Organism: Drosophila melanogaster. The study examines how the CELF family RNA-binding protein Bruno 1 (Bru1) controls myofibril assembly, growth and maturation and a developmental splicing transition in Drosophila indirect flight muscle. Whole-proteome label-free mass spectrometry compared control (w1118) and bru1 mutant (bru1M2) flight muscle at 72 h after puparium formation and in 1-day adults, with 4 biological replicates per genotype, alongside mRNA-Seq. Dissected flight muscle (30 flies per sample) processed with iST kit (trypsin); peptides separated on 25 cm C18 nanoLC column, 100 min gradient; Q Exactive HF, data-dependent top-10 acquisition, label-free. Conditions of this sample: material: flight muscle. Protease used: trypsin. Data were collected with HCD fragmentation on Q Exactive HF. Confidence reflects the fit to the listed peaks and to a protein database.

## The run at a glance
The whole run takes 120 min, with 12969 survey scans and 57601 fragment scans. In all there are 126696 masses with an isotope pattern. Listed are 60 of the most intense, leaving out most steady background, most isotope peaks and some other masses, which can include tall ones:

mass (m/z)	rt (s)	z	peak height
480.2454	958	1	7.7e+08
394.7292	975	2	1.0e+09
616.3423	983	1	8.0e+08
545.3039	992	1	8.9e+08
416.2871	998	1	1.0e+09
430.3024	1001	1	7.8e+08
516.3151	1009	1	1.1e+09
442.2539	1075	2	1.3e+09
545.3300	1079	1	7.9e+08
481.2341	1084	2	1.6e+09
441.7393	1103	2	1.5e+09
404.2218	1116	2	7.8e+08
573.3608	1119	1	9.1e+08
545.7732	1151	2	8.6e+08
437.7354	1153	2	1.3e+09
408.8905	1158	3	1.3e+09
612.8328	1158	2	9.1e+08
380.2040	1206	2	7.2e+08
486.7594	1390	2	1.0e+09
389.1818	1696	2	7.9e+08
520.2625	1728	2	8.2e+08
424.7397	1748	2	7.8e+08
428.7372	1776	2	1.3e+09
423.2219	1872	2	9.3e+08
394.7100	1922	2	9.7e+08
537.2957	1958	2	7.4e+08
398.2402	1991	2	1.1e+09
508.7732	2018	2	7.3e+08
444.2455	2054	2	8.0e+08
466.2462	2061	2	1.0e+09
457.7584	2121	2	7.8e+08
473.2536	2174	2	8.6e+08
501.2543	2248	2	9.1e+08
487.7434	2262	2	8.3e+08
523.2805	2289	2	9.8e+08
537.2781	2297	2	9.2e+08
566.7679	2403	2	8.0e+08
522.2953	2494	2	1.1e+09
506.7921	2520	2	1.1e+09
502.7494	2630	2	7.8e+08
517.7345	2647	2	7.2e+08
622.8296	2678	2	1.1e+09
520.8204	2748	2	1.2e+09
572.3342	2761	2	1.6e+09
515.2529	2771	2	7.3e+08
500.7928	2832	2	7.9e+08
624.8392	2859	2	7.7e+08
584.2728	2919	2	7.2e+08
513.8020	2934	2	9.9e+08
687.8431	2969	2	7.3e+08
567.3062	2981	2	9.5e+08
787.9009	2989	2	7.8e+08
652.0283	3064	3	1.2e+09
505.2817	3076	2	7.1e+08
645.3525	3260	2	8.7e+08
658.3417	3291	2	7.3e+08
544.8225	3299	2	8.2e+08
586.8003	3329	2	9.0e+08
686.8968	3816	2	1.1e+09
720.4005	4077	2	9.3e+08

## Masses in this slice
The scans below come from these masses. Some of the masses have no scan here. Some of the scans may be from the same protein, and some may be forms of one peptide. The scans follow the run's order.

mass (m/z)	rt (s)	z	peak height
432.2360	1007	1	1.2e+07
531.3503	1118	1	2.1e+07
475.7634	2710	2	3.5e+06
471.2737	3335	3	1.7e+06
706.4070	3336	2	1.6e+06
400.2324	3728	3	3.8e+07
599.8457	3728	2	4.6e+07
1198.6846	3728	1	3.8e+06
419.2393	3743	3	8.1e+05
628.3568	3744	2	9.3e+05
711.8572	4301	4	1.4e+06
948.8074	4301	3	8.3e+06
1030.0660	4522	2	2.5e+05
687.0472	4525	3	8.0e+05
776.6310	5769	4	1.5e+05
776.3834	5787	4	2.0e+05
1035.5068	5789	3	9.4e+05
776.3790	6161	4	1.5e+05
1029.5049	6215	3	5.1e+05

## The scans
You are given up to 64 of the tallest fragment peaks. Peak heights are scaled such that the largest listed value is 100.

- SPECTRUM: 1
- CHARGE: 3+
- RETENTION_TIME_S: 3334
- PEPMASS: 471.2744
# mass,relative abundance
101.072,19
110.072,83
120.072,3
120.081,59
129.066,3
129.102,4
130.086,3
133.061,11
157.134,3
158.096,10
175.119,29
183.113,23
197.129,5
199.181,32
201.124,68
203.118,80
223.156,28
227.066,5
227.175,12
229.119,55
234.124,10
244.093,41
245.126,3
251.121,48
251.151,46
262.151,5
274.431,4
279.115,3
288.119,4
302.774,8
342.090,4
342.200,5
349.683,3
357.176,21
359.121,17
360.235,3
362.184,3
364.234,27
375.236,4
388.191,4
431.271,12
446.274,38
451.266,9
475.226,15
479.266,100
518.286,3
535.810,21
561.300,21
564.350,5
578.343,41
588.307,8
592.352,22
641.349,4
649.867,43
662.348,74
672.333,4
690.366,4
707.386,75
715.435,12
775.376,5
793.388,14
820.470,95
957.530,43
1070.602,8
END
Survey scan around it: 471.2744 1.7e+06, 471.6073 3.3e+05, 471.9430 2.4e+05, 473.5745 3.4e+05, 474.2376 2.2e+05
Proposed sequence: IDILHLEFAK[Carbamidomethyl]R
Probability correct: 90%
Source protein: Alpha-actinin, sarcomeric (Actn, P18091)
Peak annotations:
- imm(H), 110.072
- imm(F), 120.081
- y1, 175.119
- IL-CO internal, 199.181
- a2, 201.124
- LH-CO internal, 223.156
- IL internal, 227.175
- b2, 229.119
- LH internal, 251.151
- b3, 342.200
- y2, 360.235
- ILH internal, 364.234
- y3, 431.271
- y7++, 479.266
- y8++, 535.810
- a5, 564.350
- y4, 578.343
- b5, 592.352
- y10-NH3++, 641.349
- y10++, 649.867
- y5-NH3, 690.366
- y5, 707.386
- y6, 820.470
- y7, 957.530
- y8, 1070.602

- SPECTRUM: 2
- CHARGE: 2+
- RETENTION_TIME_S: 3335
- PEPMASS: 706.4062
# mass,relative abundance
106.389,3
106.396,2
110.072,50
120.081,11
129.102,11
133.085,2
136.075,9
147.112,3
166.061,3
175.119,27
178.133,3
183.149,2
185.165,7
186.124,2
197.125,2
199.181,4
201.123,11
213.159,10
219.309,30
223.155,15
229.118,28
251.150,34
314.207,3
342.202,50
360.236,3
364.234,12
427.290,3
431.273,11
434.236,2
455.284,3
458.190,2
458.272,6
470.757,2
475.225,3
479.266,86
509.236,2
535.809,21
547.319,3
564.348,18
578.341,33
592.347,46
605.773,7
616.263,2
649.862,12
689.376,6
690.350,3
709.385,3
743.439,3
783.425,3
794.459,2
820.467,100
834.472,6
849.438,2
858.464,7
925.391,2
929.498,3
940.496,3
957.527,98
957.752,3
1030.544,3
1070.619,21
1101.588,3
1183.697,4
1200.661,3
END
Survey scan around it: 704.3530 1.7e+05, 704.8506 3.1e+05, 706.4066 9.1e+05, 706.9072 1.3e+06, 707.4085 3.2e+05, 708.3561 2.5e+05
Same neutral mass as scan 1, at another charge and at about the same time. The peaks in common include scan 1's y3, y4, y6, y7, y7++, y8, y8++ and y10++.
Proposed sequence: IDILHLEFAK[Carbamidomethyl]R
Probability correct: 90%
Source protein: Alpha-actinin, sarcomeric (Actn, P18091)
Peak annotations:
- imm(H), 110.072
- imm(F), 120.081
- y1, 175.119
- a2, 201.123
- LH-CO internal, 223.155
- b2, 229.118
- LH internal, 251.150
- a3, 314.207
- b3, 342.202
- y2, 360.236
- ILH internal, 364.234
- a4, 427.290
- y3, 431.273
- b4, 455.284
- y7-NH3++, 470.757
- y7++, 479.266
- y8++, 535.809
- a5, 564.348
- y4, 578.341
- b5, 592.347
- y10++, 649.862
- y5-H2O, 689.376
- y5-NH3, 690.350
- y6, 820.467
- b7, 834.472
- y7-NH3, 940.496
- y7, 957.527
- y8, 1070.619
- y9, 1183.697

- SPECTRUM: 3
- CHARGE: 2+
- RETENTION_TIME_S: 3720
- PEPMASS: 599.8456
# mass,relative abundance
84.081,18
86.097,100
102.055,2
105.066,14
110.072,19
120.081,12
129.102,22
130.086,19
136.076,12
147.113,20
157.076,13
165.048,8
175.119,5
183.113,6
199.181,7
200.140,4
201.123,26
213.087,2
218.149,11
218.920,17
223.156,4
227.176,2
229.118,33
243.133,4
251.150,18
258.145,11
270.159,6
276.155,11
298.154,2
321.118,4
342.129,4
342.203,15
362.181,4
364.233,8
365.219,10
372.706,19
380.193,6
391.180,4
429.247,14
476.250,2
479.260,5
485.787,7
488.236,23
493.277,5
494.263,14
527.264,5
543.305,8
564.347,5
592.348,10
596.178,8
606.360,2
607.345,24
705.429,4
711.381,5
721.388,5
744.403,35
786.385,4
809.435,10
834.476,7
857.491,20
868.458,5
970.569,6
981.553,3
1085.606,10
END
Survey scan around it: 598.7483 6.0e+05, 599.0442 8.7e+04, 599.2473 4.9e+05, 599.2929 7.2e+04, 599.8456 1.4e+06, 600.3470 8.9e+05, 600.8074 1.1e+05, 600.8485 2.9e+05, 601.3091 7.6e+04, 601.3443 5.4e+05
Compared with scan 2, this peptide measures about 213.12 Da lighter. The peaks in common include that scan's b2, b3, b5 and b7. Shifted by that mass: that scan's y2 to 147.113 (y1 here), y3 to 218.149 (y2 here), y4 to 365.219 (y3 here), y6 to 607.345 (y5 here), y7 to 744.403 (y6 here).
Proposed sequence: IDILHLEFAK
Probability correct: 99%
Source protein: Alpha-actinin, sarcomeric (Actn, P18091)
Peak annotations:
- imm(K-NH3), 84.081
- imm(L/I), 86.097
- imm(E), 102.055
- imm(H), 110.072
- imm(F), 120.081
- y1-H2O, 129.102
- y1-NH3, 130.086
- y1, 147.113
- IL-CO internal, 199.181
- y2-H2O, 200.140
- a2, 201.123
- y2, 218.149
- LH-CO internal, 223.156
- IL internal, 227.176
- b2, 229.118
- LE internal, 243.133
- LH internal, 251.150
- b3, 342.203
- HLE-H2O internal, 362.181
- ILH internal, 364.233
- y3, 365.219
- y6++, 372.706
- HLE internal, 380.193
- y7++, 429.247
- y4-H2O, 476.250
- DILH internal, 479.260
- y8++, 485.787
- LHLE internal, 493.277
- y4, 494.263
- HLEF internal, 527.264
- y9++, 543.305
- a5, 564.347
- b5, 592.348
- y5, 607.345
- b6, 705.429
- y6, 744.403
- b7, 834.476
- y7, 857.491
- y8, 970.569
- b8, 981.553
- y9, 1085.606

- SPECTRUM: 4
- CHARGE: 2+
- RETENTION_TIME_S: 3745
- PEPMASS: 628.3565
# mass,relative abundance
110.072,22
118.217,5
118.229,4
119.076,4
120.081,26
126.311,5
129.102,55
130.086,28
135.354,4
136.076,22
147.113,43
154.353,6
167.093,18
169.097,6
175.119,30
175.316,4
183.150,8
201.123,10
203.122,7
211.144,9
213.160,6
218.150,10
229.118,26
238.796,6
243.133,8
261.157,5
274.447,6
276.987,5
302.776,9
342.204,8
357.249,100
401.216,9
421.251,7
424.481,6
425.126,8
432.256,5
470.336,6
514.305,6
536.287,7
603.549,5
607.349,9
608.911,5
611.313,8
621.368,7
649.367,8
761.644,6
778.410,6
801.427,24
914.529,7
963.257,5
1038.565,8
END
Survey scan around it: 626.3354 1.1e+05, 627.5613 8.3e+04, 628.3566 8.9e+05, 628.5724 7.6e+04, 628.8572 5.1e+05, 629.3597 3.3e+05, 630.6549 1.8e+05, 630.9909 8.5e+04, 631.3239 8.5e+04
Compared with scan 3, the neutral mass is about 57.02 Da heavier. The peaks in common include that scan's b2, b3, y1, y2 and y5. Shifted by that mass, divided by the ion's charge: that scan's b5 to 649.367, b8 to 1038.565, y6 to 801.427, y6++ to 401.216, y8++ to 514.305.
Proposed sequence: IDILH[Carbamidomethyl]LEFAK
Probability correct: 90%
Source protein: Alpha-actinin, sarcomeric (Actn, P18091)
Peak annotations:
- imm(H), 110.072
- imm(F), 120.081
- y1-H2O, 129.102
- y1-NH3, 130.086
- y1, 147.113
- a2, 201.123
- y2, 218.150
- b2, 229.118
- b3, 342.204
- y6++, 401.216
- y8++, 514.305
- DILH[Carbamidomethyl] internal, 536.287
- y5, 607.349
- a5, 621.368
- b5, 649.367
- y6, 801.427
- b8, 1038.565

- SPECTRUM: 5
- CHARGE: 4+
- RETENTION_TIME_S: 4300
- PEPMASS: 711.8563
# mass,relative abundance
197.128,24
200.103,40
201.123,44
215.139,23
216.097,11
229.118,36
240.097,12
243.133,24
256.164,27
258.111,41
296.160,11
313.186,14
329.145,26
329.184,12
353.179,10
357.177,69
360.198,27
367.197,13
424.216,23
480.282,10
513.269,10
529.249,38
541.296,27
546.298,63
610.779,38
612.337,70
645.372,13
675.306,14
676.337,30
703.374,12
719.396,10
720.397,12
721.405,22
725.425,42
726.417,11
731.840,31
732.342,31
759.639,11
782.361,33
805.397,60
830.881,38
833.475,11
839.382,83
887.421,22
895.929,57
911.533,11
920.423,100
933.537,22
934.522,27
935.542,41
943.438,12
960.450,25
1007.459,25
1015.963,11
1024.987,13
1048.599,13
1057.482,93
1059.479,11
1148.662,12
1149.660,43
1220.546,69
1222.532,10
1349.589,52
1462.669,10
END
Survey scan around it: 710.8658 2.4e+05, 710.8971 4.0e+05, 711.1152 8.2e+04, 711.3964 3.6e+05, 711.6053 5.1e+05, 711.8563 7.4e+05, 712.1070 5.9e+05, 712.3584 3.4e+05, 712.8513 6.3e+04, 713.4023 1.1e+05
Proposed sequence: VEQIAAIAQELNTLEYHDC[Carbamidomethyl]VSVNAR via the M+1 peak
Probability correct: 98%
Source protein: Alpha-actinin, sarcomeric (Actn, P18091)
Peak annotations:
- TL-H2O internal, 197.128
- AQ internal, 200.103
- a2, 201.123
- TL internal, 215.139
- NT internal, 216.097
- b2, 229.118
- EL internal, 243.133
- IAA internal, 256.164
- QIA internal, 313.186
- AQE internal, 329.145
- a3, 329.184
- b3, 357.177
- y3, 360.198
- y9++, 529.249
- b5, 541.296
- y5, 546.298
- y10++, 610.779
- b6, 612.337
- y6, 645.372
- y11++, 675.306
- b7, 725.425
- y12++, 731.840
- y12++ M+1, 732.342
- y13++, 782.361
- y7, 805.397
- y14-NH3++, 830.881
- y14++, 839.382
- y15-NH3++, 887.421
- y15++, 895.929
- y8, 920.423
- y16++, 960.450
- y17-NH3++, 1015.963
- y9, 1057.482
- y10, 1220.546
- y11, 1349.589
- y12, 1462.669

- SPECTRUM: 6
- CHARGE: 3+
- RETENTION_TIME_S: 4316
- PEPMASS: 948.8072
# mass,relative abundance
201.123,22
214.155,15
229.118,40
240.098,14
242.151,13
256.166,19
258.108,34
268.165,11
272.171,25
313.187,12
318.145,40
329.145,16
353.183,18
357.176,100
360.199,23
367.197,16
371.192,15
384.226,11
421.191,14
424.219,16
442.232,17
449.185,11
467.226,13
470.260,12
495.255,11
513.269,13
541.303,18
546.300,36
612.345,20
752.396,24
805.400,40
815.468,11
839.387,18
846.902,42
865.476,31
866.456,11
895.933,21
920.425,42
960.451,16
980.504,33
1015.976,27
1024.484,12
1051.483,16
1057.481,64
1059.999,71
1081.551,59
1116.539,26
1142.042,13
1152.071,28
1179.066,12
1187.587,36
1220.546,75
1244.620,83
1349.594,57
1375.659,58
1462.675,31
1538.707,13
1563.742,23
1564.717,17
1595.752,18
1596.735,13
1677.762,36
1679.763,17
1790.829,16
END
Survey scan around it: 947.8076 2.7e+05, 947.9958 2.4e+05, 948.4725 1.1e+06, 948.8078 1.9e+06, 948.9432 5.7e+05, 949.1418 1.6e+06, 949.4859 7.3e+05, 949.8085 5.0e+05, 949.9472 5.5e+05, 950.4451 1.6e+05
Proposed sequence: VEQIAAIAQELNTLEYHDC[Carbamidomethyl]VSVNAR via the M+1 peak
Probability correct: 99%
Source protein: Alpha-actinin, sarcomeric (Actn, P18091)
Peak annotations:
- a2, 201.123
- QI-CO internal, 214.155
- b2, 229.118
- EQ-H2O internal, 240.098
- QI internal, 242.151
- IAA internal, 256.166
- EQ internal, 258.108
- QIA internal, 313.187
- AQE internal, 329.145
- EQI-H2O internal, 353.183
- b3, 357.176
- y3, 360.199
- EQI internal, 371.192
- QIAA internal, 384.226
- EQIA internal, 442.232
- b4, 470.260
- b5, 541.303
- y5, 546.300
- b6, 612.345
- y7, 805.400
- y14++, 839.387
- y15++, 895.933
- y8, 920.425
- y16++, 960.451
- y17-NH3++, 1015.976
- y17++, 1024.484
- y18-NH3++, 1051.483
- y9, 1057.481
- y18++, 1059.999
- y19++, 1116.539
- y20++, 1152.071
- y21-NH3++, 1179.066
- y21++, 1187.587
- y10, 1220.546
- y11, 1349.594
- y12, 1462.675
- y13, 1563.742
- y14, 1677.762
- y15, 1790.829

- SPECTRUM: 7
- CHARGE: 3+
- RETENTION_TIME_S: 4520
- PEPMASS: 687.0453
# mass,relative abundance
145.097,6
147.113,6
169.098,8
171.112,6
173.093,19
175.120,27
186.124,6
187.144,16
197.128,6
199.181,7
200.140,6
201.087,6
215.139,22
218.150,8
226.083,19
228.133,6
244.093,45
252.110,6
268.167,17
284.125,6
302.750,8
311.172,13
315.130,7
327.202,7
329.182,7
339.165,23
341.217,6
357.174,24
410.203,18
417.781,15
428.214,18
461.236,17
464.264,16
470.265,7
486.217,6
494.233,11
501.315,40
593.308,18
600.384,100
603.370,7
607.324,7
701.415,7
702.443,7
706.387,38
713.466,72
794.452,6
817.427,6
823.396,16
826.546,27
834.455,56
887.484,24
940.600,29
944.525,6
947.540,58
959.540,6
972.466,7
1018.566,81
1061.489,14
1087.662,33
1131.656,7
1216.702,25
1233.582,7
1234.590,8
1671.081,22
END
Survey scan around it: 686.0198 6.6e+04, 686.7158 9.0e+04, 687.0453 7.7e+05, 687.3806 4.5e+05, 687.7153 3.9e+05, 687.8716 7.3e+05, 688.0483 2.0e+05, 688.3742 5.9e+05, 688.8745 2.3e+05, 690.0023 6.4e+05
Proposed sequence: ATLGEADK[Carbamidomethyl]EFNLIVNLVR
Probability correct: 90%
Source protein: Alpha-actinin, sarcomeric (Actn, P18091)
Peak annotations:
- a2, 145.097
- b2, 173.093
- y1, 175.120
- b3-H2O, 268.167
- IVN internal, 327.202
- NLI internal, 341.217
- y4, 501.315
- y5, 600.384
- y11++, 701.415
- y6, 713.466
- y13++, 794.452
- y7, 826.546
- y15++, 887.484
- y8, 940.600
- b9, 972.466
- y9, 1087.662
- y10, 1216.702
- b11, 1233.582
- b11 M+1, 1234.590

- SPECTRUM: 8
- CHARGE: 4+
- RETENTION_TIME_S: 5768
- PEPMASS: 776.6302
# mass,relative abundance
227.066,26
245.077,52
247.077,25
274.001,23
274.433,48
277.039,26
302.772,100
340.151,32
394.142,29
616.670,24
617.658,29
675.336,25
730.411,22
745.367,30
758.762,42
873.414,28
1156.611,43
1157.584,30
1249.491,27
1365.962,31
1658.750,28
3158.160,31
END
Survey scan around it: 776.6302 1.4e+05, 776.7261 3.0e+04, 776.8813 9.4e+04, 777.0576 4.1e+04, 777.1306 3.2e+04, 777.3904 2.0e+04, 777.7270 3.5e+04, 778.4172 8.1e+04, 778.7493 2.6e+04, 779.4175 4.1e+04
Proposed sequence: EDLVDM[Oxidation]FIVHTMEEIQGLIQAHDQFK via the M+1 peak
Probability correct: 30%
Runners-up: EDLVDMFIVHTM[Oxidation]EEIQGLIQAHDQFK via the M+1 peak (confidence 30%); another sequence or form (confidence 40%)
Localization is not certain.
Source protein: Alpha-actinin, sarcomeric (Actn, P18091), if the peptide is right
Peak annotations under the best match:
- b2-H2O, 227.066
- b2, 245.077
- b3-H2O, 340.151
- y6, 745.367
- y7, 873.414
- y10, 1156.611

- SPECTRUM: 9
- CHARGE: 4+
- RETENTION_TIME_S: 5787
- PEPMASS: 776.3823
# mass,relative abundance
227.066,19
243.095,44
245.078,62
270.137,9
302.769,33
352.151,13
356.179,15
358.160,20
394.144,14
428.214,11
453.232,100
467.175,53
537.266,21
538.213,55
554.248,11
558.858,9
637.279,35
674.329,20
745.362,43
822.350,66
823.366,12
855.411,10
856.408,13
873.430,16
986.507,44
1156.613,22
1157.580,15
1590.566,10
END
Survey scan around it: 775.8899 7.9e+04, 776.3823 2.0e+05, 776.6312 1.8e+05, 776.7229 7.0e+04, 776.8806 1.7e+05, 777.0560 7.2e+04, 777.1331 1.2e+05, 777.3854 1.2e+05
Proposed sequence: EDLVDMFIVHTM[Oxidation]EEIQGLIQAHDQFK
Probability correct: 55%
Runners-up: EDLVDM[Oxidation]FIVHTMEEIQGLIQAHDQFK (confidence 30%)
Localization is not certain.
Source protein: Alpha-actinin, sarcomeric (Actn, P18091)
Peak annotations under the best match:
- b2-H2O, 227.066
- b2, 245.078
- b3, 358.160
- DMF internal, 394.144
- y7-H2O++, 428.214
- y4, 537.266
- b5-H2O, 554.248
- y5, 674.329
- y6, 745.362
- y7-H2O, 855.411
- y7-NH3, 856.408
- y7, 873.430
- y8, 986.507
- y10, 1156.613

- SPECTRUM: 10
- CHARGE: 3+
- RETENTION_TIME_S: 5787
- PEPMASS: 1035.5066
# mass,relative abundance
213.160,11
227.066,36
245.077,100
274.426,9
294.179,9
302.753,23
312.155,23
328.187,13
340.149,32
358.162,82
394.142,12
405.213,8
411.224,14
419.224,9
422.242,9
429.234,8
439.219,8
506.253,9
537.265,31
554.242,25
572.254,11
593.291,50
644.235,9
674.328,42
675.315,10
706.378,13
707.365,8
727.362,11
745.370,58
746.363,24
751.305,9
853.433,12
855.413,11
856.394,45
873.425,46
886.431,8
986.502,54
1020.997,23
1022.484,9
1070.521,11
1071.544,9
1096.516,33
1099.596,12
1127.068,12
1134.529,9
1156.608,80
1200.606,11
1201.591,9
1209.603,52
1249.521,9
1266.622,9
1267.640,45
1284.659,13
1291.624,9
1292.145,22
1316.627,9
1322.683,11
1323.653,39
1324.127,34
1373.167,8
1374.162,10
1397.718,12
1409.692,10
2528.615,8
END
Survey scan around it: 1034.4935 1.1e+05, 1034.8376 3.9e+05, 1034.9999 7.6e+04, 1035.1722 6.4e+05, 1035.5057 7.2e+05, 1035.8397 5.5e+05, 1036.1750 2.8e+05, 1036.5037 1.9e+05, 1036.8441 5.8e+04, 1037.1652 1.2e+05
Proposed sequence: EDLVDMFIVHTM[Oxidation]EEIQGLIQAHDQFK via the M+2 peak
Probability correct: 99%
Source protein: Alpha-actinin, sarcomeric (Actn, P18091)
Peak annotations:
- LV internal, 213.160
- b2-H2O, 227.066
- b2, 245.077
- y2, 294.179
- DLV internal, 328.187
- b3-H2O, 340.149
- b3, 358.162
- DMF internal, 394.142
- y3-NH3, 405.213
- y3, 422.242
- b4-H2O, 439.219
- y4, 537.265
- b5-H2O, 554.242
- b5, 572.254
- y5, 674.328
- y6-H2O, 727.362
- y6, 745.370
- y7-H2O, 855.413
- y7-NH3, 856.394
- y7, 873.425
- y8, 986.502
- y17++, 1020.997
- y18++, 1070.521
- y9, 1099.596
- y19++, 1127.068
- y10, 1156.608
- y20++, 1200.606
- y11-NH3, 1267.640
- y11, 1284.659
- y22++, 1323.653
- y23++, 1373.167

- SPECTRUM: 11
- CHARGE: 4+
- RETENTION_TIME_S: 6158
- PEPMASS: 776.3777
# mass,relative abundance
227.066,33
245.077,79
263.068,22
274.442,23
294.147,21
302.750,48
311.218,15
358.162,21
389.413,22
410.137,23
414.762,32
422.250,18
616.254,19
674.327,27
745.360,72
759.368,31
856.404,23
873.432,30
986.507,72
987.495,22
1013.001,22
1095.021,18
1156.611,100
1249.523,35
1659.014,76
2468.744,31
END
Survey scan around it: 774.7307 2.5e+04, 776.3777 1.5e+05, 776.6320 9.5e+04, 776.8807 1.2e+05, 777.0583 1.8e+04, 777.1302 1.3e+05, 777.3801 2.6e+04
Proposed sequence: EDLVDM[Oxidation]FIVHTMEEIQGLIQAHDQFK
Probability correct: 80%
Runners-up: EDLVDMFIVHTM[Oxidation]EEIQGLIQAHDQFK (confidence 10%)
Localization is not certain.
Source protein: Alpha-actinin, sarcomeric (Actn, P18091)
Peak annotations under the best match:
- b2-H2O, 227.066
- b2, 245.077
- DM[Oxidation] internal, 263.068
- b3, 358.162
- DM[Oxidation]F internal, 410.137
- y5, 674.327
- y6, 745.360
- y7-NH3, 856.404
- y7, 873.432
- y8, 986.507
- y17++, 1013.001
- y10, 1156.611

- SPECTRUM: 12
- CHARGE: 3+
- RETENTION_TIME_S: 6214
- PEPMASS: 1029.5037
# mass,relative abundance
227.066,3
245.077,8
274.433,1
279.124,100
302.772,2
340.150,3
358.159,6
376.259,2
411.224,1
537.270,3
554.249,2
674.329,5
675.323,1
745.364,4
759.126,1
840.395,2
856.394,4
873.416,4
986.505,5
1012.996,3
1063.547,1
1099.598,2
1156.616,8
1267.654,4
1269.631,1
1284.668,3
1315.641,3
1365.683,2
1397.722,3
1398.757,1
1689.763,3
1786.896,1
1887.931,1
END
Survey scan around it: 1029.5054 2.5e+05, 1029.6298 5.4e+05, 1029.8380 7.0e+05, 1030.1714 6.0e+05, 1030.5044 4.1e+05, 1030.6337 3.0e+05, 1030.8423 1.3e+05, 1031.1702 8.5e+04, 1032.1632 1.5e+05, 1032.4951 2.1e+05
Proposed sequence: EDLVDMFIVHTMEEIQGLIQAHDQFK
Probability correct: 99%
Source protein: Alpha-actinin, sarcomeric (Actn, P18091)
Peak annotations:
- b2-H2O, 227.066
- b2, 245.077
- b3-H2O, 340.150
- b3, 358.159
- y4, 537.270
- b5-H2O, 554.249
- y5, 674.329
- y6, 745.364
- y7-NH3, 856.394
- y7, 873.416
- y8, 986.505
- y17++, 1012.996
- y9, 1099.598
- y10, 1156.616
- y11-NH3, 1267.654
- y11, 1284.668
- y22++, 1315.641
- b14, 1689.763
- y15, 1786.896
- y16, 1887.931

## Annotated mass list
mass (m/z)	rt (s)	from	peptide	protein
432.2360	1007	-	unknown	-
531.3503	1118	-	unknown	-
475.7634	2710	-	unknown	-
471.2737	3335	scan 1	IDILHLEFAK[Carbamidomethyl]R	Actn
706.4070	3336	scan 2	IDILHLEFAK[Carbamidomethyl]R	Actn
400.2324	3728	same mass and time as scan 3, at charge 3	IDILHLEFAK	Actn
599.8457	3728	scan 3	IDILHLEFAK	Actn
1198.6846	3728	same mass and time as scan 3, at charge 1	IDILHLEFAK	Actn
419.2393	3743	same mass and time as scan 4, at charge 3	IDILH[Carbamidomethyl]LEFAK	Actn
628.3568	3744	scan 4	IDILH[Carbamidomethyl]LEFAK	Actn
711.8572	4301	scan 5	VEQIAAIAQELNTLEYHDC[Carbamidomethyl]VSVNAR via the M+1 peak	Actn
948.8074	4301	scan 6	VEQIAAIAQELNTLEYHDC[Carbamidomethyl]VSVNAR via the M+1 peak	Actn
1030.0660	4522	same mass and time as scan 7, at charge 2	ATLGEADK[Carbamidomethyl]EFNLIVNLVR	Actn
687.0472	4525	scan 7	ATLGEADK[Carbamidomethyl]EFNLIVNLVR	Actn
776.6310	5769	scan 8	EDLVDM[Oxidation]FIVHTMEEIQGLIQAHDQFK via the M+1 peak (only a guess)	Actn, if the peptide is right
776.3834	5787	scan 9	EDLVDMFIVHTM[Oxidation]EEIQGLIQAHDQFK (site uncertain)	Actn
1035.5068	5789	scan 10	EDLVDMFIVHTM[Oxidation]EEIQGLIQAHDQFK via the M+2 peak	Actn
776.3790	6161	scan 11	EDLVDM[Oxidation]FIVHTMEEIQGLIQAHDQFK (site uncertain)	Actn
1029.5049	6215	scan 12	EDLVDMFIVHTMEEIQGLIQAHDQFK	Actn

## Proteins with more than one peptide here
- Scans 1, 2, 3, 4, 5, 6, 7, 9, 10, 11 and 12: 5 peptides of Alpha-actinin, sarcomeric (Actn, P18091). These scans cover residues 483-507, 539-549 and 562-605 of its 924 residues. Scan 8 may belong here too.